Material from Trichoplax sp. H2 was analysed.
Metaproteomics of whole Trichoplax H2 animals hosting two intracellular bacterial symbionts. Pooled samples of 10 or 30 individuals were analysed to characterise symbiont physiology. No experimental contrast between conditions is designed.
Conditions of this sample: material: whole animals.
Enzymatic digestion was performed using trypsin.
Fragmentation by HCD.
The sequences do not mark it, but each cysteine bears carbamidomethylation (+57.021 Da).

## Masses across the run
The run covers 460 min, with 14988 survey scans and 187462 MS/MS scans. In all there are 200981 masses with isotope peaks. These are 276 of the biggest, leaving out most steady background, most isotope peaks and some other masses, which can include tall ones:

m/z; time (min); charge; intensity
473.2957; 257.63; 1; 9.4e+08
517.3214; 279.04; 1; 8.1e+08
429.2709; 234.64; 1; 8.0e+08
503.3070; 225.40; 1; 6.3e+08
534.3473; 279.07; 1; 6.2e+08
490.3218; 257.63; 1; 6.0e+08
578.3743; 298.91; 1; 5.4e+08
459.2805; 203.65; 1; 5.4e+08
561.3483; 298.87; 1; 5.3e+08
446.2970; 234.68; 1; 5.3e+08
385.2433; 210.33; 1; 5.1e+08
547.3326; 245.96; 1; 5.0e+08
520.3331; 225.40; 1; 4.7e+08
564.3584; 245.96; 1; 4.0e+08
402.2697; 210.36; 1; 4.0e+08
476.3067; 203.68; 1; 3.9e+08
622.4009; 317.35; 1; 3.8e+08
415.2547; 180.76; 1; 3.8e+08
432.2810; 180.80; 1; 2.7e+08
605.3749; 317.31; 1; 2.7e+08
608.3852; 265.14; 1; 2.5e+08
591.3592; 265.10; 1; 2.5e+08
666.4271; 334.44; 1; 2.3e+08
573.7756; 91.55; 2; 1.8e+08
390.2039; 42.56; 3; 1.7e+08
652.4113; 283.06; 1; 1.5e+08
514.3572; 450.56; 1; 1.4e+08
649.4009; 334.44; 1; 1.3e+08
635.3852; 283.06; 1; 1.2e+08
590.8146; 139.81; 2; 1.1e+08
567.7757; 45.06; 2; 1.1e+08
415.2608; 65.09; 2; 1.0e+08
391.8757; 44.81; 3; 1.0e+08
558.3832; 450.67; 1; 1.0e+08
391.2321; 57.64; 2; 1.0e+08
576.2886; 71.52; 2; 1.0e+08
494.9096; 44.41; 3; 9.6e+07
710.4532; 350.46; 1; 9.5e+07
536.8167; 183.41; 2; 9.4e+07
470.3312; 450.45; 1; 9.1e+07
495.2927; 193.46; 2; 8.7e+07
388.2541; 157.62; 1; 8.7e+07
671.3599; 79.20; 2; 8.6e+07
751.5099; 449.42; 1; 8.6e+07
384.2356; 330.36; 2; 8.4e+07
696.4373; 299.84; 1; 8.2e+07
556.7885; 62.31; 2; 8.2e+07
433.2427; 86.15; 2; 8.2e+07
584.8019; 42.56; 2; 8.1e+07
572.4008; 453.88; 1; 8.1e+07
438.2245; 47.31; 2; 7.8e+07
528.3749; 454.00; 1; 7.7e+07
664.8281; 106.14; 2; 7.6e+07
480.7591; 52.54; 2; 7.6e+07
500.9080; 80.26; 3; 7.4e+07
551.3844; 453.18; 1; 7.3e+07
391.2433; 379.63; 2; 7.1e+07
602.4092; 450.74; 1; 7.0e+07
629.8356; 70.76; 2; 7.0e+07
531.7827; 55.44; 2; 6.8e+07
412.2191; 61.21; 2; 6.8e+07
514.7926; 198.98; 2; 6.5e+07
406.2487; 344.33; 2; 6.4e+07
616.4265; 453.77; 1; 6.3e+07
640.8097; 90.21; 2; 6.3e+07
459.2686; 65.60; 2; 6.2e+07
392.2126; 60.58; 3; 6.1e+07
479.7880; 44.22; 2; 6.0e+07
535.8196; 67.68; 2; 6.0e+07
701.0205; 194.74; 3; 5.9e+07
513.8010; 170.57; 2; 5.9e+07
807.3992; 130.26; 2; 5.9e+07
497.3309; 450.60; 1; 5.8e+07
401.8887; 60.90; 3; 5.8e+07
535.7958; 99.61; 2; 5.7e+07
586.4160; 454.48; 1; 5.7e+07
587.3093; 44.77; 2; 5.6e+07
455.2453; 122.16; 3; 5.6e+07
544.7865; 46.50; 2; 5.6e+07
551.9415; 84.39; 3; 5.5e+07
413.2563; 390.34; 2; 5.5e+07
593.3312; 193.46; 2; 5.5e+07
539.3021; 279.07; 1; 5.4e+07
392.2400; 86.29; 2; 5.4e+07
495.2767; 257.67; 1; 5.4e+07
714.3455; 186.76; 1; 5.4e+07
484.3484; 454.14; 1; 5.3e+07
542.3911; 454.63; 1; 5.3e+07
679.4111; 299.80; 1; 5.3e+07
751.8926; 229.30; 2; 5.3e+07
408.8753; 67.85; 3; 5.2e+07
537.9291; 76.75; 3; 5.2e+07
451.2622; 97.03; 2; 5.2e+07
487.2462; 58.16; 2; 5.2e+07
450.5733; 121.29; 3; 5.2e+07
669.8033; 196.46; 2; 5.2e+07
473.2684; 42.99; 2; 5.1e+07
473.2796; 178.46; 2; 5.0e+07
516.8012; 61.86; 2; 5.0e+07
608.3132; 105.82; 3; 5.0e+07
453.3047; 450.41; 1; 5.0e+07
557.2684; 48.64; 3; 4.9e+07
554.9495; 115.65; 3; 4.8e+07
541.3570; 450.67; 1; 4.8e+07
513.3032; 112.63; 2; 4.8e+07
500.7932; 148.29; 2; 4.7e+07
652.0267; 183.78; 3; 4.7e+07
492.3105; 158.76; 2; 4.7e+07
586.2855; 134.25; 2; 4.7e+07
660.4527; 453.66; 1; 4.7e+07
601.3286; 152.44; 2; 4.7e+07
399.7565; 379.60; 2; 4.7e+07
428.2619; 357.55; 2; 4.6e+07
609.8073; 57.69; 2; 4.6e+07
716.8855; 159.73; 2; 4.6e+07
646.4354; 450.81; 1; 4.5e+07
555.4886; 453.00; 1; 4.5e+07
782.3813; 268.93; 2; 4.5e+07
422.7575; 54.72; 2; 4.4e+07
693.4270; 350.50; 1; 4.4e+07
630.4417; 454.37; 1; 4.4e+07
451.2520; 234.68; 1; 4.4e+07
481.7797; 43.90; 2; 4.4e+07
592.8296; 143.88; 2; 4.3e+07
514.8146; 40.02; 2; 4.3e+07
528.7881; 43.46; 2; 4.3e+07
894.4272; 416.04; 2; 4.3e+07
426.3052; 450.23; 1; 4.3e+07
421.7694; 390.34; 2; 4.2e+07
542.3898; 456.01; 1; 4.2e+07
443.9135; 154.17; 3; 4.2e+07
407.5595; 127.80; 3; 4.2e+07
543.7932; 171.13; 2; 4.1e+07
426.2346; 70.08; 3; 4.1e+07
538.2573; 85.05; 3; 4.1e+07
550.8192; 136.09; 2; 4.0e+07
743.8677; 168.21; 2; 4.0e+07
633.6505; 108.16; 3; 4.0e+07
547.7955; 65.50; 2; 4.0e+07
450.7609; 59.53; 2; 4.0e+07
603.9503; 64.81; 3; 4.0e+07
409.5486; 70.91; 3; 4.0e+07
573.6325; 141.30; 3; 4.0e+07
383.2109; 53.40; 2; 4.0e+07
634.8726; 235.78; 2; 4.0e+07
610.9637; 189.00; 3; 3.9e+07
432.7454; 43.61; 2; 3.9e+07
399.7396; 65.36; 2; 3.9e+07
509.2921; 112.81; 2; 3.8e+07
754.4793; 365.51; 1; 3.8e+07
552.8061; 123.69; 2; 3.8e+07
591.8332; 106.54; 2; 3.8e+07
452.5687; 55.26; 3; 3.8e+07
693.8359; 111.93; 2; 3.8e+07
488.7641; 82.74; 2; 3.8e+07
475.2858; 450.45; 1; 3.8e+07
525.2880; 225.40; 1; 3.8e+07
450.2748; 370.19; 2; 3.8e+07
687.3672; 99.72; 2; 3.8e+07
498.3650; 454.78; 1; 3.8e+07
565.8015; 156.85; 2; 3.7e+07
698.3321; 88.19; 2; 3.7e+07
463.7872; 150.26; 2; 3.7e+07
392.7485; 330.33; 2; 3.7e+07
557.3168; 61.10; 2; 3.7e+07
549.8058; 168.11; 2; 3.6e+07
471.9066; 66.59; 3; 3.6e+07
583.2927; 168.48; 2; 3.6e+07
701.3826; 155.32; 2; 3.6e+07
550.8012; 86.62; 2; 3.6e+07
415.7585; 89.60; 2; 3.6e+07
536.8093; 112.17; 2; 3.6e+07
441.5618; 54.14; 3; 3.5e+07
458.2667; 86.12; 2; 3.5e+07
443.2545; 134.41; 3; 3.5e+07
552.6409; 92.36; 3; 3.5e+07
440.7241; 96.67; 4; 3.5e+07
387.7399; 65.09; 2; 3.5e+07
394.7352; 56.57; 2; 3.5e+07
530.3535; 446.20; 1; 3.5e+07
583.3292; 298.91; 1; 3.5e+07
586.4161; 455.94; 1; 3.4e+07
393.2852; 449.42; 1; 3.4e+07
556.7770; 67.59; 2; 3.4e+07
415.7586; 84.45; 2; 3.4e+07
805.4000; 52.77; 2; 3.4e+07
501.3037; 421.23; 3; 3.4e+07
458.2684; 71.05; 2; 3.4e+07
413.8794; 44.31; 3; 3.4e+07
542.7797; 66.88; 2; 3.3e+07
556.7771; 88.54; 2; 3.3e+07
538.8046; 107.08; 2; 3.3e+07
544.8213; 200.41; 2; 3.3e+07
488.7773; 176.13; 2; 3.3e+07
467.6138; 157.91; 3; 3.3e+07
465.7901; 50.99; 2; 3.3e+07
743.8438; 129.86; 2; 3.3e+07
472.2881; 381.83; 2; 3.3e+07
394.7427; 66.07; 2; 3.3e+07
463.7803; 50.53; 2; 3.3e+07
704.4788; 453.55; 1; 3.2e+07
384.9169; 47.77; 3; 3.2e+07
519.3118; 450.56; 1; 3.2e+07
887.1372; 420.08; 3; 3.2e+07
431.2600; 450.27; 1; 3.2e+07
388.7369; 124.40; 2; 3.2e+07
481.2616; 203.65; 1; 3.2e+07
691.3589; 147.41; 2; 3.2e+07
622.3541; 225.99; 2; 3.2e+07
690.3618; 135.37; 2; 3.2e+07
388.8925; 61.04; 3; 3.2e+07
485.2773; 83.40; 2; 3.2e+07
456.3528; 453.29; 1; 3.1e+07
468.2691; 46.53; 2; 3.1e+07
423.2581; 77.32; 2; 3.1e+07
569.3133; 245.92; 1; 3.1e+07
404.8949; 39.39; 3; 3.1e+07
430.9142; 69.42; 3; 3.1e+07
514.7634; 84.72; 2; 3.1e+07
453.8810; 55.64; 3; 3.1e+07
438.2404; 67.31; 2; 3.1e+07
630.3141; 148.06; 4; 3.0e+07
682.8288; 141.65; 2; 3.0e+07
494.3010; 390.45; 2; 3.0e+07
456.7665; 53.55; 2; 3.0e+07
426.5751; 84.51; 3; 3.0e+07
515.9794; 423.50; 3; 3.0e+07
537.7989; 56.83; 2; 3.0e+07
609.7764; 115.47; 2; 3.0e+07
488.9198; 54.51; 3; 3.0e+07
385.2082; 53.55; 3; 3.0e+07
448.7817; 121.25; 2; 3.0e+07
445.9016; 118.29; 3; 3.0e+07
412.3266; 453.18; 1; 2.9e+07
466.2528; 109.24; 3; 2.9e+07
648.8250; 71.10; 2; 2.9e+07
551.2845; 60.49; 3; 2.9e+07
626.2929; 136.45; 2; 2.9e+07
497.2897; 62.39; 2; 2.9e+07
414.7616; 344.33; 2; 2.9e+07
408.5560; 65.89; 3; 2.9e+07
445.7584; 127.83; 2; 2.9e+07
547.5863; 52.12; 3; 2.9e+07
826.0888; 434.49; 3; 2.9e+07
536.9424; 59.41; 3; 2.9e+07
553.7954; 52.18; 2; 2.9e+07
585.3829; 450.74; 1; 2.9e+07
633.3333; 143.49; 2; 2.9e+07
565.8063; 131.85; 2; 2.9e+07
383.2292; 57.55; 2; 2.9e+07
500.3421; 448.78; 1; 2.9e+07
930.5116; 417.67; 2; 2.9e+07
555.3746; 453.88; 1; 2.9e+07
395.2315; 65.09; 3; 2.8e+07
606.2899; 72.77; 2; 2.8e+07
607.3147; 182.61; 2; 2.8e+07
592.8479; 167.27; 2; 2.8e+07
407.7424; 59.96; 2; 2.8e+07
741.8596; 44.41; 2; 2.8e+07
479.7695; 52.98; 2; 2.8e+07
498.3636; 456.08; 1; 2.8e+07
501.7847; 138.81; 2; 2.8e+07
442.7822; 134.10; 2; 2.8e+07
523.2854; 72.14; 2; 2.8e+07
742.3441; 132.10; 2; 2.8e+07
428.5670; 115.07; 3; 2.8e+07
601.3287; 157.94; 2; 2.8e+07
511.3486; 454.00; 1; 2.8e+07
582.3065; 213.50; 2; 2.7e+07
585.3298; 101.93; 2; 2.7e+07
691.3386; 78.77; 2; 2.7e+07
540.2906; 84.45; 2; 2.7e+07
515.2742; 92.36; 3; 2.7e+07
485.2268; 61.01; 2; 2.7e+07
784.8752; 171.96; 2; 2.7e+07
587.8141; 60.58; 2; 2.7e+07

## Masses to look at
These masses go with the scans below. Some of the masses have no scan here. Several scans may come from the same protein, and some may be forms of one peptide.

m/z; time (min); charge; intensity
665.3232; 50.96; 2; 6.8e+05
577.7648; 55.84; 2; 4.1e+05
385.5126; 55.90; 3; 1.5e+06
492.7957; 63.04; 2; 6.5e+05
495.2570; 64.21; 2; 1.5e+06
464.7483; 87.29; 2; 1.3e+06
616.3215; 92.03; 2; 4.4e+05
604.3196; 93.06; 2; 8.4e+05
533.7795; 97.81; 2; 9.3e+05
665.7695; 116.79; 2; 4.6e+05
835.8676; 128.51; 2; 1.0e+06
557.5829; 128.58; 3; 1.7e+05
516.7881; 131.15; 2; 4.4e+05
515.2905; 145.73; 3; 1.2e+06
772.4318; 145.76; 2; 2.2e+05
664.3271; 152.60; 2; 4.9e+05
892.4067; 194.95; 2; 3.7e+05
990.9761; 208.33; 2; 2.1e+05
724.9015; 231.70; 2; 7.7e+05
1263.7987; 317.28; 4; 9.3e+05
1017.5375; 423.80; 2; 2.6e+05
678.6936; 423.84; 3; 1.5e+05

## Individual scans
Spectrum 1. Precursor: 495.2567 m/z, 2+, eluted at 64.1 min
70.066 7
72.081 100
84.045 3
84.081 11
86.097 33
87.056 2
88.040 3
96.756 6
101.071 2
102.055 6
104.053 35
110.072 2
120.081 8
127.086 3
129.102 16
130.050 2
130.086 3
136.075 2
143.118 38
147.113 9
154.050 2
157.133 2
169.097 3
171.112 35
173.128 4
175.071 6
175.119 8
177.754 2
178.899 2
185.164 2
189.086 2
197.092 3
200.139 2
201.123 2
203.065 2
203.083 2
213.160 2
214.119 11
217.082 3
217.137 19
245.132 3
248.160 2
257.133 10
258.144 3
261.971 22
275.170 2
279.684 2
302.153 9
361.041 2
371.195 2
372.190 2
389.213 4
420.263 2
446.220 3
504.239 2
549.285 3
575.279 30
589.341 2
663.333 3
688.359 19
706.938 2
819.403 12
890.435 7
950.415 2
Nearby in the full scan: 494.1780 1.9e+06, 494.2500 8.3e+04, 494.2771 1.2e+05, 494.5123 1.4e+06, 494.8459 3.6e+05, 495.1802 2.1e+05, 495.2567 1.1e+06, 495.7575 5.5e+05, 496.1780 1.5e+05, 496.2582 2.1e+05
Labelled peaks:
m/z 72.081: imm V
m/z 84.045: imm Q-17
m/z 84.081: imm K-17
m/z 86.097: imm L/I
m/z 87.056: imm N
m/z 88.040: imm D
m/z 101.071: imm Q
m/z 104.053: imm M
m/z 129.102: y1-18
m/z 130.086: y1-17
m/z 143.118: a2
m/z 147.113: y1
m/z 171.112: b2
m/z 203.083: int. AM
m/z 217.137: int. ML-28
m/z 245.132: int. ML
m/z 258.144: y2-17
m/z 275.170: y2
m/z 302.153: b3
m/z 372.190: y3-17
m/z 389.213: y3
m/z 504.239: y4
m/z 575.279: y5
m/z 688.359: y6
m/z 819.403: y7
m/z 890.435: y8
Candidate: VAMLADNQK, 99%

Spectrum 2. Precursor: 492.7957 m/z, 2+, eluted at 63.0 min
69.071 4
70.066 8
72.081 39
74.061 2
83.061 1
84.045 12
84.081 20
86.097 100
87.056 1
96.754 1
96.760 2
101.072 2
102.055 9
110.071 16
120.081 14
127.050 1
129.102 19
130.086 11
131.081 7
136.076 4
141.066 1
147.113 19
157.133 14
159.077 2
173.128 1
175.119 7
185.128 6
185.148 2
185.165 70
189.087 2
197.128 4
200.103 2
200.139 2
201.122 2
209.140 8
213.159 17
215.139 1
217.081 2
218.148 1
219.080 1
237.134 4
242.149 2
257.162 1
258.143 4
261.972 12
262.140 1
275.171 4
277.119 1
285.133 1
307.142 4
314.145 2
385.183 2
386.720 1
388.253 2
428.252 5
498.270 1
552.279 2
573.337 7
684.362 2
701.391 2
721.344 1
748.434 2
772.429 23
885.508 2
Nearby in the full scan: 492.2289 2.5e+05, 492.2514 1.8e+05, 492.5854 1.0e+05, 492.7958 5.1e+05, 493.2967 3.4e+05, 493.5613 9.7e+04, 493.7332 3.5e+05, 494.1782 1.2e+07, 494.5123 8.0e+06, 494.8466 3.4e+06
Labelled peaks:
m/z 72.081: imm V
m/z 84.045: imm Q-17
m/z 84.081: imm K-17
m/z 86.097: imm L/I
m/z 87.056: imm N
m/z 101.072: imm Q
m/z 129.102: y1-18
m/z 130.086: y1-17
m/z 147.113: y1
m/z 157.133: int. IA-28
m/z 185.128: int. IA
m/z 185.165: a2
m/z 200.103: int. AQ
m/z 213.159: b2
m/z 242.149: int. LQ
m/z 257.162: y2-18
m/z 258.143: y2-17
m/z 275.171: y2
m/z 314.145: int. AQN
m/z 385.183: int. AQNA
m/z 386.720: y7^2
m/z 388.253: y3
m/z 573.337: y5
m/z 684.362: y6-17
m/z 701.391: y6
m/z 772.429: y7
m/z 885.508: y8
Candidate: VIAQNALQK, 99%

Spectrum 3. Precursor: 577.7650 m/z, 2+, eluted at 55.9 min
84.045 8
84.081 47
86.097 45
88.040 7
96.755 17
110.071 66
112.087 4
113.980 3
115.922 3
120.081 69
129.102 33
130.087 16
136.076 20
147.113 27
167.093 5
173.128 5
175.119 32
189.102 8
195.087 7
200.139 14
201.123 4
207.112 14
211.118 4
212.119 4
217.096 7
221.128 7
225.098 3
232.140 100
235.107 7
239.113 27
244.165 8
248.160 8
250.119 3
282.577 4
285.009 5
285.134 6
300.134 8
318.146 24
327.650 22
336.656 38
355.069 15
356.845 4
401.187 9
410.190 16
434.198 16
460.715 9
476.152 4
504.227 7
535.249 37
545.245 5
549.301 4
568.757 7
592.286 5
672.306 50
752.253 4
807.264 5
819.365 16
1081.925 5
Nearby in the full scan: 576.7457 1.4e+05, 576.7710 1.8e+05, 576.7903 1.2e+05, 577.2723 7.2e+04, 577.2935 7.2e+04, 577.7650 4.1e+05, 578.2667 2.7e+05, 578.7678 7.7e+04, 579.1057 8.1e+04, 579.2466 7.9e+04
Labelled peaks:
m/z 88.040: imm D
m/z 110.071: imm H
m/z 112.087: imm R-17
m/z 120.081: imm F
m/z 175.119: y1
m/z 207.112: a2
m/z 211.118: int. HT-28
m/z 217.096: b2-18
m/z 232.140: y2
m/z 235.107: b2
m/z 239.113: int. HT
m/z 285.134: int. FH
m/z 318.146: b3-18
m/z 327.650: y6-18^2
m/z 336.656: y6^2
m/z 401.187: y7-18^2
m/z 410.190: y7^2
m/z 434.198: y4
m/z 460.715: y8^2
m/z 504.227: y9^2
m/z 535.249: y5
m/z 568.757: parent-18^2
m/z 672.306: y6
m/z 819.365: y7
Candidate: FSTFHTSDGR, 99%

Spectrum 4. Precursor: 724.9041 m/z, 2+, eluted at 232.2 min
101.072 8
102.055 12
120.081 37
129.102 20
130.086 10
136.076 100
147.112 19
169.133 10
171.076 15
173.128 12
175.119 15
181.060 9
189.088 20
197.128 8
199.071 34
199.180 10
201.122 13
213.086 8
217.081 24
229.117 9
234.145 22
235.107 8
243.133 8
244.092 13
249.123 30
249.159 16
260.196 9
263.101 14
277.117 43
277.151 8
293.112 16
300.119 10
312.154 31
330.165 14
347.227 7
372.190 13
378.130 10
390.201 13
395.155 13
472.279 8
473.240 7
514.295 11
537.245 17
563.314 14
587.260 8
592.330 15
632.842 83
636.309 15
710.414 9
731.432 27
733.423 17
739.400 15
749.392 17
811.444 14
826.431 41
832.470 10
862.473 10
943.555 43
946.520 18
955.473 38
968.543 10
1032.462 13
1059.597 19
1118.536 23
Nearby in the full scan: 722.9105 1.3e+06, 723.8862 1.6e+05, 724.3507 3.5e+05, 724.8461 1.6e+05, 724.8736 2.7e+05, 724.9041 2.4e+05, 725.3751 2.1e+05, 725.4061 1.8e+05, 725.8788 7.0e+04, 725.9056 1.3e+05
Labelled peaks:
m/z 102.055: a1
m/z 120.081: imm F
m/z 129.102: y1-18
m/z 130.086: y1-17
m/z 147.112: y1
m/z 249.123: a2
m/z 277.117: b2
m/z 372.190: b3-18
m/z 390.201: b3
m/z 731.432: y7
m/z 832.470: y8
m/z 946.520: y9
m/z 1059.597: y10
Candidate: EFILNTPTLTATK, 99%
Likely co-fragmented peptide: ESLYESFSSAISK, 2+, precursor 724.35. Ions: b2 217.081, y2 234.145, b3 330.165, y3 347.227, y6 592.330, y7 739.400, y8 826.431, y9 955.473, y10 1118.536

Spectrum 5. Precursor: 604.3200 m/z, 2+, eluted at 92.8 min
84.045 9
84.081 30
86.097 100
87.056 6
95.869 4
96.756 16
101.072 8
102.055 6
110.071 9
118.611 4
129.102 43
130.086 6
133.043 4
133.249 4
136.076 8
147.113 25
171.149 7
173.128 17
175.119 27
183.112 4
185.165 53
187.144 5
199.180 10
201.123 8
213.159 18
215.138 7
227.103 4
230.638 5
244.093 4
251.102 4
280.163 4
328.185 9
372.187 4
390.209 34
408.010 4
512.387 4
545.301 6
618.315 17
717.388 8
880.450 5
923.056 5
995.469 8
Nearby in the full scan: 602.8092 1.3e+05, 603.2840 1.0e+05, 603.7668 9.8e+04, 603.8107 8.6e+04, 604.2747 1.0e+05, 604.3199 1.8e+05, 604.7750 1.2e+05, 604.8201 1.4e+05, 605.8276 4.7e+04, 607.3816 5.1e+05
Labelled peaks:
m/z 84.045: imm Q-17
m/z 84.081: imm K-17
m/z 86.097: imm L/I
m/z 87.056: imm N
m/z 101.072: imm Q
m/z 129.102: y1-18
m/z 130.086: y1-17
m/z 136.076: imm Y
m/z 147.113: y1
m/z 173.128: int. VT-28
m/z 183.112: int. VT-18
m/z 185.165: a2
m/z 201.123: int. VT
m/z 213.159: b2
m/z 328.185: b3
m/z 372.187: y3-17
m/z 618.315: y5
m/z 717.388: y6
m/z 880.450: y7
m/z 995.469: y8
Candidate: VLDYVTQQNK, 99%

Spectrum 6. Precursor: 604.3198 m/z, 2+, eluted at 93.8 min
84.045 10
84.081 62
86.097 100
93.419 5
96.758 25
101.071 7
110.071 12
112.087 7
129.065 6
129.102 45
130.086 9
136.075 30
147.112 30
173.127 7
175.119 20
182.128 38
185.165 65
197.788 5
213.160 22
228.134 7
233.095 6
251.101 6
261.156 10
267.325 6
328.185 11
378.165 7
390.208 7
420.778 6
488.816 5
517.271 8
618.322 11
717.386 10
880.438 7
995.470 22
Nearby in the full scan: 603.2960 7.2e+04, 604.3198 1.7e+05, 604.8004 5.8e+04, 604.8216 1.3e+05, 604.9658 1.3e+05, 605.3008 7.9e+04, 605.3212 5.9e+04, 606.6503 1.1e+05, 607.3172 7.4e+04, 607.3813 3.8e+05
The same precursor as scan 5. Recurring here: that scan's b2, b3, y1, y5, y6, y7 and y8.
Labelled peaks:
m/z 84.045: imm Q-17
m/z 84.081: imm K-17
m/z 86.097: imm L/I
m/z 101.071: imm Q
m/z 129.102: y1-18
m/z 130.086: y1-17
m/z 136.075: imm Y
m/z 147.112: y1
m/z 185.165: a2
m/z 213.160: b2
m/z 261.156: y2
m/z 328.185: b3
m/z 378.165: int. DYV
m/z 517.271: y4
m/z 618.322: y5
m/z 717.386: y6
m/z 880.438: y7
m/z 995.470: y8
Candidate: VLDYVTQQNK, 99%

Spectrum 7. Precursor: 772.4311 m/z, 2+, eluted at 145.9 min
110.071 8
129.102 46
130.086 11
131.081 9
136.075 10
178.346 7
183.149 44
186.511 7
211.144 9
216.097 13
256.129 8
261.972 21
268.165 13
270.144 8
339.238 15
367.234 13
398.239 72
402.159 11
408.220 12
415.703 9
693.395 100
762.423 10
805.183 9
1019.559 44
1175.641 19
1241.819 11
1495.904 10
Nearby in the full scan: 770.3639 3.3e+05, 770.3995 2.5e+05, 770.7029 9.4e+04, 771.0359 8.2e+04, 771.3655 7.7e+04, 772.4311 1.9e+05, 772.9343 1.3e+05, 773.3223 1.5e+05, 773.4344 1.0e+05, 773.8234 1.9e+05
Labelled peaks:
m/z 110.071: imm H
m/z 129.102: y1-18
m/z 130.086: y1-17
m/z 131.081: a2
m/z 183.149: int. PL-28
m/z 211.144: int. PL
m/z 256.129: b3
m/z 268.165: int. PLG
m/z 367.234: int. PLGV
m/z 398.239: y4
m/z 408.220: b5-18
m/z 693.395: y14^2
m/z 762.423: y7
m/z 1019.559: y10
m/z 1175.641: y12
Candidate: SAPLGVSAVLHNPPGK, 90%

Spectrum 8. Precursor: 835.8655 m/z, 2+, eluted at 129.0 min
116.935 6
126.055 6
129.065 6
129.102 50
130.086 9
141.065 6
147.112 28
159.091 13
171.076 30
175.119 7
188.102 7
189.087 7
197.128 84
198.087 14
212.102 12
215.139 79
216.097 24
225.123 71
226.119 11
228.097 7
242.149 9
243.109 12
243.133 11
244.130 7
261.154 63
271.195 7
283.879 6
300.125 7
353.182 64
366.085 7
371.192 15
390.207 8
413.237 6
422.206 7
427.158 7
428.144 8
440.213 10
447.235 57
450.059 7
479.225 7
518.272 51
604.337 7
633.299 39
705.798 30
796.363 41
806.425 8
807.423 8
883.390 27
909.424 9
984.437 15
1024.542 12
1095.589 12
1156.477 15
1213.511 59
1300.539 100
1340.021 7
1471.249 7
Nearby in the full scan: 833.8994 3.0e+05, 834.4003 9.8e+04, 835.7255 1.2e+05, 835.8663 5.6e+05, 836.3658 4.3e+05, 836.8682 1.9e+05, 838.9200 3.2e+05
Labelled peaks:
m/z 129.102: y1-18
m/z 130.086: y1-17
m/z 147.112: y1
m/z 159.091: imm W
m/z 171.076: int. TS-18
m/z 188.102: int. QS-28
m/z 189.087: int. TS
m/z 198.087: int. QS-18
m/z 215.139: a2
m/z 216.097: int. QS
m/z 225.123: b2-18
m/z 242.149: int. LQ
m/z 243.133: b2
m/z 244.130: y2-17
m/z 261.154: y2
m/z 353.182: b3-18
m/z 371.192: b3
m/z 440.213: b4-18
m/z 447.235: y3
m/z 518.272: y4
m/z 633.299: y5
m/z 705.798: y13-18^2
m/z 796.363: y6
m/z 883.390: y7
m/z 984.437: y8
m/z 1156.477: y10
m/z 1213.511: y11
m/z 1300.539: y12
Candidate: ELQSGGDTSYDAWNK, 99%

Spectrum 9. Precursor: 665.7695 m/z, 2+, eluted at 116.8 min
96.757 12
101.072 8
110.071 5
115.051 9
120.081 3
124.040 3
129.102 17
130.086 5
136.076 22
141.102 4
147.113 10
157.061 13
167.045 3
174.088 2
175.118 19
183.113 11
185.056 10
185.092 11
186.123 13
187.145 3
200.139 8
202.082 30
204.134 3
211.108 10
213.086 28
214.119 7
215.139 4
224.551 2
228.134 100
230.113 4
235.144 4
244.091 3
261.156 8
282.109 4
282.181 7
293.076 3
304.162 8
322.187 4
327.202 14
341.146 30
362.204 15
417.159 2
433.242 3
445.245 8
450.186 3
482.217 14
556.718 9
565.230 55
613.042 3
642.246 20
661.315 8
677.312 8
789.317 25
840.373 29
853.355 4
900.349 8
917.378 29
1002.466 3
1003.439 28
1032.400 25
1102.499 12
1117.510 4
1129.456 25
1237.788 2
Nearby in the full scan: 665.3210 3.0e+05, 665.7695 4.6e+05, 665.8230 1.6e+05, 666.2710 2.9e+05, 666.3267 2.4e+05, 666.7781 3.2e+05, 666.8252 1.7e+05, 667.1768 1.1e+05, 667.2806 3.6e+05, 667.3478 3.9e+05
Labelled peaks:
m/z 101.072: imm Q
m/z 120.081: imm F
m/z 174.088: a2
m/z 175.118: y1
m/z 185.056: b2-17
m/z 202.082: b2
m/z 282.109: b3-17
m/z 322.187: y2
m/z 341.146: int. PDQ
m/z 482.217: y3
m/z 556.718: y8-17^2
m/z 565.230: y8^2
m/z 642.246: y4
m/z 789.317: y5
m/z 900.349: y6-17
m/z 917.378: y6
m/z 1032.400: y7
m/z 1129.456: y8
Candidate: SNPDQFCCFR, 99%

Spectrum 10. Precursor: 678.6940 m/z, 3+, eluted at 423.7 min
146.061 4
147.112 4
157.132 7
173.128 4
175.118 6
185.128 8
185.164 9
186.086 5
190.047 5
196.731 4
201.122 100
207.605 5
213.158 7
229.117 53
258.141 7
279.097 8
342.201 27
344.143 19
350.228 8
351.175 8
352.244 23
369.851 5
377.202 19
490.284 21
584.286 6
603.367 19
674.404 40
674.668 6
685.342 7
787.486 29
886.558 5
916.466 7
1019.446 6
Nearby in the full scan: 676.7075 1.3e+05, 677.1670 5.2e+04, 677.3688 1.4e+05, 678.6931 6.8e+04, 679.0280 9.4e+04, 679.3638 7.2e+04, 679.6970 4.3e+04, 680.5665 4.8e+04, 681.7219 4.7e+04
Labelled peaks:
m/z 147.112: y1
m/z 157.132: int. LA-28
m/z 185.128: int. LA
m/z 185.164: int. VL-28
m/z 186.086: int. GQ
m/z 201.122: a2
m/z 213.158: int. VL
m/z 229.117: b2
m/z 258.141: y2-18
m/z 279.097: int. YD
m/z 342.201: b3
m/z 344.143: int. LDD
m/z 377.202: y3
m/z 490.284: y4
m/z 603.367: y5
m/z 674.404: y6
m/z 685.342: b6
m/z 787.486: y7
m/z 886.558: y8
Candidate: DILDDIYDGQVLAILTEK, 99%

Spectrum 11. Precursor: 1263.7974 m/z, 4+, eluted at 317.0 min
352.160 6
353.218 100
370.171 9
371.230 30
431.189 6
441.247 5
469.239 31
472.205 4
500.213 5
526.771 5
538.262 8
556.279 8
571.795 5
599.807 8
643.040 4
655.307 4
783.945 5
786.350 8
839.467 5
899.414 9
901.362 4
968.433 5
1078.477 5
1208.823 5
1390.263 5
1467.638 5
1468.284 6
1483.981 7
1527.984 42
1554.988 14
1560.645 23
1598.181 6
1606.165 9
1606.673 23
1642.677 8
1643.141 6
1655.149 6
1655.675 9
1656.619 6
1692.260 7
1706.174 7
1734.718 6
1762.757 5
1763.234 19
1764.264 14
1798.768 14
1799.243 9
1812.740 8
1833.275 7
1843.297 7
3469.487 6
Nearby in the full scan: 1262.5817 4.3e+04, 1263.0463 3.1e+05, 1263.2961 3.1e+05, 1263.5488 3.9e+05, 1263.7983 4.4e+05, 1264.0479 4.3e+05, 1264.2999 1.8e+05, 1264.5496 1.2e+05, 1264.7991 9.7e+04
Labelled peaks: no ion series assigned
Candidate: not identified

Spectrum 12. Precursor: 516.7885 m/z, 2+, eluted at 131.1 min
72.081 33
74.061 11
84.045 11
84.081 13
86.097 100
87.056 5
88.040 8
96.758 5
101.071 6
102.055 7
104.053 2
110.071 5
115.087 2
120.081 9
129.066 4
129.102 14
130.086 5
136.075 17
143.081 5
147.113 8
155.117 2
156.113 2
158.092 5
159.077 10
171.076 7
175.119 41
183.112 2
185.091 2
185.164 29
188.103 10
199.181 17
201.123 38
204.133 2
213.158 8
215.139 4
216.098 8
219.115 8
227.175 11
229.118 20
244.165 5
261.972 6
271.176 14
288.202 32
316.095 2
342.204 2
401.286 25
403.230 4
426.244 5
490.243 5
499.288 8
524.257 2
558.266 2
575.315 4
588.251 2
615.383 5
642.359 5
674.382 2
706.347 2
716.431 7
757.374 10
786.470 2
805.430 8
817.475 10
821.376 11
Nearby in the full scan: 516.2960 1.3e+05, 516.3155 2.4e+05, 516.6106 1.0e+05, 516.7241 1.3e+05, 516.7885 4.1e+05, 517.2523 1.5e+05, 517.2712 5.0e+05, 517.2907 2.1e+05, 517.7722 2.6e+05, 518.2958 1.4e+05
Labelled peaks:
m/z 72.081: imm V
m/z 74.061: imm T
m/z 86.097: imm L/I
m/z 87.056: a1
m/z 88.040: imm D
m/z 158.092: y1-17
m/z 175.119: y1
m/z 183.112: int. TV-18
m/z 185.164: int. VL-28
m/z 188.103: a2
m/z 201.123: int. TV
m/z 213.158: int. VL
m/z 216.098: b2
m/z 229.118: int. LD
m/z 271.176: y2-17
m/z 288.202: y2
m/z 342.204: int. LDL
m/z 403.230: y3
m/z 499.288: y4-17
m/z 615.383: y5
m/z 716.431: y6
m/z 817.475: y7
Candidate: NTTTVLDLR, 99%

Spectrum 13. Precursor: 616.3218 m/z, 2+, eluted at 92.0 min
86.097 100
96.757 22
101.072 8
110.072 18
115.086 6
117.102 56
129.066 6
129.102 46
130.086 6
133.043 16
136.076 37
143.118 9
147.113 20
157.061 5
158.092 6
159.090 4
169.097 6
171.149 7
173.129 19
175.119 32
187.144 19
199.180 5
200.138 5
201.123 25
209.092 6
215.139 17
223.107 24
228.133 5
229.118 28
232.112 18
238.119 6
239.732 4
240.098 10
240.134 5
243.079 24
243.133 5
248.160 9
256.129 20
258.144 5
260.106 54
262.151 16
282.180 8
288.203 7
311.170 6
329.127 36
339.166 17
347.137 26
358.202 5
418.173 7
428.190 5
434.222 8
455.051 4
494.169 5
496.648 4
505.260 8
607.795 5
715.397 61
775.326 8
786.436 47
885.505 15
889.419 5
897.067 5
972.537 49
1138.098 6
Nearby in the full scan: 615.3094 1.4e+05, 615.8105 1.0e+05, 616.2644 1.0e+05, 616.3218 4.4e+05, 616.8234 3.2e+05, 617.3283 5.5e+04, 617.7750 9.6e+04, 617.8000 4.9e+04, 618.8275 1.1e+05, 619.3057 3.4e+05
Labelled peaks:
m/z 86.097: imm L/I
m/z 101.072: int. AG-28
m/z 129.066: int. AG
m/z 129.102: y1-18
m/z 130.086: y1-17
m/z 133.043: imm C(cam)
m/z 147.113: y1
m/z 169.097: int. AP
m/z 232.112: a2
m/z 240.134: int. SVA-18
m/z 248.160: y2
m/z 258.144: int. SVA
m/z 260.106: b2
m/z 282.180: int. API
m/z 329.127: b3-18
m/z 347.137: b3
m/z 358.202: y7^2
m/z 418.173: int. CSVA
m/z 428.190: b4-18
m/z 434.222: y4
m/z 505.260: y5
m/z 715.397: y7
m/z 786.436: y8
m/z 885.505: y9
m/z 972.537: y10
Candidate: VCSVAPIAGETK, 99%

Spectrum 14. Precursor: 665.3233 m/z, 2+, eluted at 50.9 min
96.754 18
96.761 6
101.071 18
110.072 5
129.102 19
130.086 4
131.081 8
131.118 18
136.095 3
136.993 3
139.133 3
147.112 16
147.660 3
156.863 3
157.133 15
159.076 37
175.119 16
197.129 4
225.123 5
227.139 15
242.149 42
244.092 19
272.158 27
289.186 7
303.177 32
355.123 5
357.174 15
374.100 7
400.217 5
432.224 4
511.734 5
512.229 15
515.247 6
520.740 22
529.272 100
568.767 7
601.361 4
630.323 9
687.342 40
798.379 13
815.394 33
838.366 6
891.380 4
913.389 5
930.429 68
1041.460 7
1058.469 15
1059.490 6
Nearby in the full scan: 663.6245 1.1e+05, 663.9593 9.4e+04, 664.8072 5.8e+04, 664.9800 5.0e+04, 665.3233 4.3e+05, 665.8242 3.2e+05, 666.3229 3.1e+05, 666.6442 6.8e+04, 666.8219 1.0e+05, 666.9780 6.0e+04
Labelled peaks:
m/z 101.071: imm Q
m/z 131.081: a2
m/z 159.076: b2
m/z 175.119: y1
m/z 242.149: int. LQ
m/z 244.092: int. QD
m/z 272.158: b3
m/z 303.177: y2
m/z 357.174: int. LQD
m/z 400.217: b4
m/z 432.224: y3
m/z 515.247: b5
m/z 520.740: y9-18^2
m/z 529.272: y4
m/z 630.323: y5
m/z 687.342: y6
m/z 798.379: y7-17
m/z 815.394: y7
m/z 913.389: y8-17
m/z 930.429: y8
m/z 1041.460: y9-17
m/z 1058.469: y9
Candidate: SALQDQGTPEQR, 99%

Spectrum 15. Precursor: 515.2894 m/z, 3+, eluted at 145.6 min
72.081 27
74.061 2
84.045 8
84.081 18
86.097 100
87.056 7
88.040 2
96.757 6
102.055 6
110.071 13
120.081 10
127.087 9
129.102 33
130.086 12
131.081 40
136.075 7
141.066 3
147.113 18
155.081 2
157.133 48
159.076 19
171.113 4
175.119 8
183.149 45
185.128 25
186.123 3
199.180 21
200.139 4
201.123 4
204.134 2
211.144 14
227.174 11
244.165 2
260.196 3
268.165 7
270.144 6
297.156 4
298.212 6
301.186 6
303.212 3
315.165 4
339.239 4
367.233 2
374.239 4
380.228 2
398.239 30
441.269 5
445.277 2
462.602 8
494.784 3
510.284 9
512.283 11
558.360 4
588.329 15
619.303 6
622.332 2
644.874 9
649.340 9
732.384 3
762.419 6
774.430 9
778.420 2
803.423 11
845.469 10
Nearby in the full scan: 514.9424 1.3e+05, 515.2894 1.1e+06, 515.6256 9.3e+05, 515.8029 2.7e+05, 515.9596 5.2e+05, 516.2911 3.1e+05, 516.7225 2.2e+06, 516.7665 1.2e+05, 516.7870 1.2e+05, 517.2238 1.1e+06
Labelled peaks:
m/z 72.081: imm V
m/z 74.061: y1^2
m/z 84.081: imm K-17
m/z 86.097: imm L/I
m/z 87.056: imm N
m/z 110.071: imm H
m/z 127.087: int. PG-28
m/z 129.102: y1-18
m/z 130.086: y1-17
m/z 131.081: a2
m/z 141.066: b2-18
m/z 147.113: y1
m/z 155.081: int. PG
m/z 159.076: b2
m/z 171.113: int. LG
m/z 183.149: int. PL-28
m/z 186.123: y2-18
m/z 204.134: y2
m/z 211.144: int. PL
m/z 268.165: int. PLG
m/z 301.186: y3
m/z 315.165: int. GVSA
m/z 367.233: int. PLGV
m/z 380.228: y4-18
m/z 398.239: y4
m/z 462.602: y14^3
m/z 510.284: y10^2
m/z 512.283: y5
m/z 588.329: y12^2
m/z 644.874: y13^2
m/z 649.340: y6
m/z 762.419: y7
Candidate: SAPLGVSAVLHNPPGK, 99%
Likely co-fragmented peptide: LLALGDSGVGK, 2+, precursor 515.30. Ions: b2 227.174, b3 298.212, y7 619.303, y8 732.384, y9 803.423

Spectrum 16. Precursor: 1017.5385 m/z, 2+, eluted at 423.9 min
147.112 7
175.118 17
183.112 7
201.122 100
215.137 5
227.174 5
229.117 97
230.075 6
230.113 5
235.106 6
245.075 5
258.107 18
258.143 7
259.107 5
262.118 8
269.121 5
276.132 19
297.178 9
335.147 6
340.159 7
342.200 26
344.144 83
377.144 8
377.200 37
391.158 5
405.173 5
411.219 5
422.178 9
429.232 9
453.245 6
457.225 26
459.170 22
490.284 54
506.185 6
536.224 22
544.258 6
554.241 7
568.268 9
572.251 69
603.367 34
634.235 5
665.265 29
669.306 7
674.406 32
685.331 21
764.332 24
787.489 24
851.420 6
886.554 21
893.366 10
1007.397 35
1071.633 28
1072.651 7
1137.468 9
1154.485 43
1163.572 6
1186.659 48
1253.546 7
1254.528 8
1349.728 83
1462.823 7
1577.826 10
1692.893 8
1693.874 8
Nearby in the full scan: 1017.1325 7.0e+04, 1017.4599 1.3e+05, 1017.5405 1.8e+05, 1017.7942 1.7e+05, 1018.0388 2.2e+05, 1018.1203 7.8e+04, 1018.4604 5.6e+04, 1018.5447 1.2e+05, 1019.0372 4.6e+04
The same neutral mass as scan 10, in a different charge state and at about the same time. Recurring here: that scan's b6, y1, y3, y4, y5, y6, y7 and y8.
Labelled peaks:
m/z 147.112: y1
m/z 201.122: a2
m/z 215.137: int. LT
m/z 227.174: int. IL
m/z 229.117: b2
m/z 258.143: y2-18
m/z 342.200: b3
m/z 344.144: int. LDD
m/z 377.200: y3
m/z 429.232: a4
m/z 457.225: b4
m/z 490.284: y4
m/z 544.258: a5
m/z 554.241: b5-18
m/z 572.251: b5
m/z 603.367: y5
m/z 674.406: y6
m/z 685.331: b6
m/z 787.489: y7
m/z 886.554: y8
m/z 1071.633: y10
m/z 1186.659: y11
m/z 1349.728: y12
m/z 1577.826: y14
Candidate: DILDDIYDGQVLAILTEK, 99%

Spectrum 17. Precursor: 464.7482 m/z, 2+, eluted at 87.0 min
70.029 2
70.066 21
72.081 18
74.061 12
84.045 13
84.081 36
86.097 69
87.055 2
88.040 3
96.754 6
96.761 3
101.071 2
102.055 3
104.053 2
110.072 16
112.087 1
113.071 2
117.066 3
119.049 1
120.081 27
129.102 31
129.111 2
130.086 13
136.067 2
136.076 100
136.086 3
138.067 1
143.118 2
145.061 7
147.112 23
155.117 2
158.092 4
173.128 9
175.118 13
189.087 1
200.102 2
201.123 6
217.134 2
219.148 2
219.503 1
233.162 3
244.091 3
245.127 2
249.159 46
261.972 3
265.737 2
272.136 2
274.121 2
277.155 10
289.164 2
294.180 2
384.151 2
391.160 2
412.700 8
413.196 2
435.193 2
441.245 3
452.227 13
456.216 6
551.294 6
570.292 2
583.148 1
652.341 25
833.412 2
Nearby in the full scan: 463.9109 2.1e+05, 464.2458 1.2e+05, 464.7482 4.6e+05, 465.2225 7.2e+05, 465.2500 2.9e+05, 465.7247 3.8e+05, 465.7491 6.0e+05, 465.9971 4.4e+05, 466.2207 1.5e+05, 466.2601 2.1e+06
Labelled peaks:
m/z 72.081: imm V
m/z 74.061: imm T
m/z 86.097: imm L/I
m/z 87.055: imm N
m/z 112.087: imm R-17
m/z 136.076: imm Y
m/z 158.092: y1-17
m/z 173.128: int. TV-28
m/z 175.118: y1
m/z 201.123: int. TV
m/z 249.159: a2
m/z 272.136: y2-17
m/z 277.155: b2
m/z 289.164: y2
m/z 435.193: y3-17
m/z 452.227: y3
m/z 551.294: y4
m/z 652.341: y5
Candidate: YLTVYNR, 98%

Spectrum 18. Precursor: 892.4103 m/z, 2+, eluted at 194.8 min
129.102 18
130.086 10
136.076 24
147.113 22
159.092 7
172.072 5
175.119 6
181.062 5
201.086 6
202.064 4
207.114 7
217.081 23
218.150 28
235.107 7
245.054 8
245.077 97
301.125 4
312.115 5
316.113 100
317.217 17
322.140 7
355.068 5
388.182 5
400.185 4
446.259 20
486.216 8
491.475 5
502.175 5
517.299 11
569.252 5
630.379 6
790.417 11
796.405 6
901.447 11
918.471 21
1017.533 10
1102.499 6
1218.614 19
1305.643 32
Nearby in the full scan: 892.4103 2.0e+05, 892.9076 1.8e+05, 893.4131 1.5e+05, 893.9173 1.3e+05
Labelled peaks:
m/z 129.102: y1-18
m/z 130.086: y1-17
m/z 136.076: imm Y
m/z 147.113: y1
m/z 201.086: int. EA
m/z 207.114: int. AY-28
m/z 217.081: a2
m/z 218.150: y2
m/z 235.107: int. AY
m/z 245.077: b2
m/z 316.113: b3
m/z 317.217: y3
m/z 322.140: int. AYS
m/z 388.182: int. SSNV
m/z 446.259: y4
m/z 517.299: y5
m/z 630.379: y6
m/z 790.417: y7
m/z 901.447: y8-17
m/z 918.471: y8
m/z 1017.533: y9
m/z 1218.614: y11
m/z 1305.643: y12
Candidate: DEAYSSNVQCLAEVAK, 99%

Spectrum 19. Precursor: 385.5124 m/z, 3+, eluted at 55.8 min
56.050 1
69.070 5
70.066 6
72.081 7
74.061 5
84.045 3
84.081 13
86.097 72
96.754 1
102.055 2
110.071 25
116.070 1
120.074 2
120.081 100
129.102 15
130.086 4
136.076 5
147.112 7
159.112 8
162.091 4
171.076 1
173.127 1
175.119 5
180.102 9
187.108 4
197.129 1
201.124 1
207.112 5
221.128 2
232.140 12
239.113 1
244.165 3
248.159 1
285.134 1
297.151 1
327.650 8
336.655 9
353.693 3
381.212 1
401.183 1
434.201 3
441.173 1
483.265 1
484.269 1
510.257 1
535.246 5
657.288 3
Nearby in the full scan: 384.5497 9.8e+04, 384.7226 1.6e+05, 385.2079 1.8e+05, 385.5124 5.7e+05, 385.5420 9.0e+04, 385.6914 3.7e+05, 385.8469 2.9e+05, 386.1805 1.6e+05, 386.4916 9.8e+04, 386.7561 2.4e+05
The same neutral mass as scan 3, at another charge and at about the same time. The peaks in common include that scan's y1, y2, y4, y5 and y6^2.
Labelled peaks:
m/z 74.061: imm T
m/z 110.071: imm H
m/z 120.081: imm F
m/z 175.119: y1
m/z 207.112: a2
m/z 232.140: y2
m/z 239.113: int. HT
m/z 285.134: int. FH
m/z 327.650: y6-18^2
m/z 336.655: y6^2
m/z 401.183: y7-18^2
m/z 434.201: y4
m/z 441.173: int. HTSD
m/z 535.246: y5
Candidate: FSTFHTSDGR, 99%

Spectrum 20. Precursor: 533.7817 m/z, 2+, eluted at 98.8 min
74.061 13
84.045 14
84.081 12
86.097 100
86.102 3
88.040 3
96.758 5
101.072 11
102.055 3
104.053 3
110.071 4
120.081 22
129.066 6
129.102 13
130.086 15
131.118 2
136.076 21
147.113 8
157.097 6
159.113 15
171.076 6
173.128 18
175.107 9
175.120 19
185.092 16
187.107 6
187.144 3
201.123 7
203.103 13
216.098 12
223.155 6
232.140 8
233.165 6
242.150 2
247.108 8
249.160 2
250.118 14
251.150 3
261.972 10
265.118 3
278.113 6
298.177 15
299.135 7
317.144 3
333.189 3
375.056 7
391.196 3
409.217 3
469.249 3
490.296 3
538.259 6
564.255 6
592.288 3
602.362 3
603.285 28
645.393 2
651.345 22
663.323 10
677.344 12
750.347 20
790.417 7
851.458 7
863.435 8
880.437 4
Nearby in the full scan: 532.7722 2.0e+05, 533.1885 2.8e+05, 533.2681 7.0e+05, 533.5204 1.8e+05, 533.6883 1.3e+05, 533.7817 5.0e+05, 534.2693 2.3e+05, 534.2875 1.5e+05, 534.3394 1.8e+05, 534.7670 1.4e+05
Labelled peaks:
m/z 74.061: a1
m/z 84.045: imm E-18
m/z 86.097: imm L/I
m/z 102.055: imm E
m/z 136.076: imm Y
m/z 175.120: y1
m/z 216.098: b2
m/z 299.135: b3-18
m/z 317.144: b3
m/z 409.217: y3
m/z 538.259: y4
m/z 651.345: y5
m/z 851.458: y7
Candidate: TNTVLEAYR, 99%

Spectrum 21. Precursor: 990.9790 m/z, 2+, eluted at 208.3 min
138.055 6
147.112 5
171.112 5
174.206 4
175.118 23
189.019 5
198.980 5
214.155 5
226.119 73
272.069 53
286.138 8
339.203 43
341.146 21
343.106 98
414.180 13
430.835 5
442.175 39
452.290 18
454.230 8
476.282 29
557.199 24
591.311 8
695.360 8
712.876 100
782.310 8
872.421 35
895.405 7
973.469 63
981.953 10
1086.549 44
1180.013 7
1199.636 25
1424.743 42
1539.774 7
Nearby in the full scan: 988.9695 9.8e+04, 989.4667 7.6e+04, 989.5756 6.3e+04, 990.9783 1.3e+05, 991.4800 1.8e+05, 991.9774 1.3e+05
Labelled peaks: no ion series assigned
Candidate: none found

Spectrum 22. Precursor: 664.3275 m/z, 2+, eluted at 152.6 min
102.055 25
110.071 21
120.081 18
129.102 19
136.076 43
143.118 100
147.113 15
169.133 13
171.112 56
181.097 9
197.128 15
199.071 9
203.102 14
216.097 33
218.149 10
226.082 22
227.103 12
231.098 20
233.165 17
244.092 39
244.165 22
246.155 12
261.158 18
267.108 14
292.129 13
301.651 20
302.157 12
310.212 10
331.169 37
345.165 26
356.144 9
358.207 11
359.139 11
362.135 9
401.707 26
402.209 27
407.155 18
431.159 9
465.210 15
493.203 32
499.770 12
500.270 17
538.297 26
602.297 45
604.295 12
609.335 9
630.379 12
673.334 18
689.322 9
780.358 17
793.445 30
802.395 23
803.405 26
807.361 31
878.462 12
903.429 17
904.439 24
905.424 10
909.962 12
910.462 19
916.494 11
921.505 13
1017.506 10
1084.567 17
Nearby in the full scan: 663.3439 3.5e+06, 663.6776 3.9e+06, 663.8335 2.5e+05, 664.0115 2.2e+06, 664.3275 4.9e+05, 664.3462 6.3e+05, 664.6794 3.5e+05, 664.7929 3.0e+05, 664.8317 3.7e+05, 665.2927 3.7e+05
Labelled peaks:
m/z 102.055: imm E
m/z 129.102: y1-18
m/z 136.076: imm Y
m/z 147.113: y1
m/z 216.097: a2
m/z 218.149: y2
m/z 226.082: b2-18
m/z 244.092: b2
m/z 407.155: b3
m/z 630.379: y6
m/z 793.445: y7
m/z 921.505: y8
m/z 1084.567: y9
Candidate: NEYQYALEVAK, 99%

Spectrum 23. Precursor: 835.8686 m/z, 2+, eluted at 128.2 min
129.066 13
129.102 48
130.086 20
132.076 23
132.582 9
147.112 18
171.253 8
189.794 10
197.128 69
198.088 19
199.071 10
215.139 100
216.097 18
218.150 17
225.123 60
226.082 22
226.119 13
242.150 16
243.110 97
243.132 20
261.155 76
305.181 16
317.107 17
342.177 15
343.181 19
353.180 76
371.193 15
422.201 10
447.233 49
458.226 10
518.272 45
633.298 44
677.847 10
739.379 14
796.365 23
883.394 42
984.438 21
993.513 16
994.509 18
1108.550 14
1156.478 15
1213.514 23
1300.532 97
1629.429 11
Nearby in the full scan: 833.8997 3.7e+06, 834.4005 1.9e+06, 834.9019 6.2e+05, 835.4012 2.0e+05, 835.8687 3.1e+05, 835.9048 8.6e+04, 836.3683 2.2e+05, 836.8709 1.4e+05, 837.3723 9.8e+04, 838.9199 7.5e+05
Same precursor as scan 8. Recurring here: scan 8's y4, y5, y6, y7, y8, y10, y11 and y12.
Labelled peaks:
m/z 129.102: y1-18
m/z 130.086: y1-17
m/z 147.112: y1
m/z 198.088: int. QS-18
m/z 215.139: a2
m/z 216.097: int. QS
m/z 225.123: b2-18
m/z 242.150: int. LQ
m/z 243.132: b2
m/z 261.155: y2
m/z 317.107: int. SGGD
m/z 353.180: b3-18
m/z 371.193: b3
m/z 447.233: y3
m/z 458.226: b4
m/z 518.272: y4
m/z 633.298: y5
m/z 796.365: y6
m/z 883.394: y7
m/z 984.438: y8
m/z 1156.478: y10
m/z 1213.514: y11
m/z 1300.532: y12
Candidate: ELQSGGDTSYDAWNK, 99%

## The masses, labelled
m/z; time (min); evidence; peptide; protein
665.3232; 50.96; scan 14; SALQDQGTPEQR; Acyl-coenzyme A oxidase (B3S9Y8)
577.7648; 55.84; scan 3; FSTFHTSDGR; Uncharacterized protein (B3RW29)
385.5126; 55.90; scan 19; FSTFHTSDGR; Uncharacterized protein (B3RW29)
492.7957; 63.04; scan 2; VIAQNALQK; Nucleolar GTP-binding protein 2 (B3S265)
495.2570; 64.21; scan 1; VAMLADNQK; Uncharacterized protein (B3RW29)
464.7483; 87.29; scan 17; YLTVYNR; Uncharacterized protein (B3RW29)
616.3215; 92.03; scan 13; VCSVAPIAGETK; Nucleolar GTP-binding protein 2 (B3S265)
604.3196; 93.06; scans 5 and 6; VLDYVTQQNK; Acyl-coenzyme A oxidase (B3S9Y8)
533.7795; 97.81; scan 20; TNTVLEAYR; Acyl-coenzyme A oxidase (B3S9Y8)
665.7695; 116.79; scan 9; SNPDQFCCFR; Uncharacterized protein (B3RW29)
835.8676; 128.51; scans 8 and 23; ELQSGGDTSYDAWNK; Acyl-coenzyme A oxidase (B3S9Y8)
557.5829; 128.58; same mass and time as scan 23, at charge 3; ELQSGGDTSYDAWNK; Acyl-coenzyme A oxidase (B3S9Y8)
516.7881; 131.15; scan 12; NTTTVLDLR; Acyl-coenzyme A oxidase (B3S9Y8)
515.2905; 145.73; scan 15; SAPLGVSAVLHNPPGK; a variant or close relative of Acyl-coenzyme A oxidase (B3S9Y8)
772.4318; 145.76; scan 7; SAPLGVSAVLHNPPGK; a variant or close relative of Acyl-coenzyme A oxidase (B3S9Y8)
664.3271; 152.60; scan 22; NEYQYALEVAK; Uncharacterized protein (B3RW29)
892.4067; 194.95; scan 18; DEAYSSNVQCLAEVAK; Acyl-coenzyme A oxidase (B3S9Y8)
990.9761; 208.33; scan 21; unknown; -
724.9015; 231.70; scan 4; EFILNTPTLTATK; Acyl-coenzyme A oxidase (B3S9Y8)
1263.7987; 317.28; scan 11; unknown; -
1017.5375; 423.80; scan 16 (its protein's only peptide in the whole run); DILDDIYDGQVLAILTEK; Calponin-homology (CH) domain-containing protein (B3RRN7) (rests on one peptide)
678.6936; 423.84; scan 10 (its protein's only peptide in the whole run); DILDDIYDGQVLAILTEK; Calponin-homology (CH) domain-containing protein (B3RRN7) (rests on one peptide)

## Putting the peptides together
- Scans 1, 3, 9, 17, 19 and 22: 5 peptides of Uncharacterized protein (TRIADDRAFT_55865, B3RW29, Trichoplax adhaerens). These scans cover residues 140-150, 214-233 and 236-251 of its 323 residues.
- Scans 2 and 13: 2 peptides of Nucleolar GTP-binding protein 2 (TRIADDRAFT_27600, B3S265, Trichoplax adhaerens). These scans cover residues 92-100 and 343-354 of its 617 residues.
- Scans 4, 5, 6, 7, 8, 12, 14, 15, 18, 20 and 23: 8 peptides of Acyl-coenzyme A oxidase (TRIADDRAFT_61073, B3S9Y8, Trichoplax adhaerens) or of its close relatives.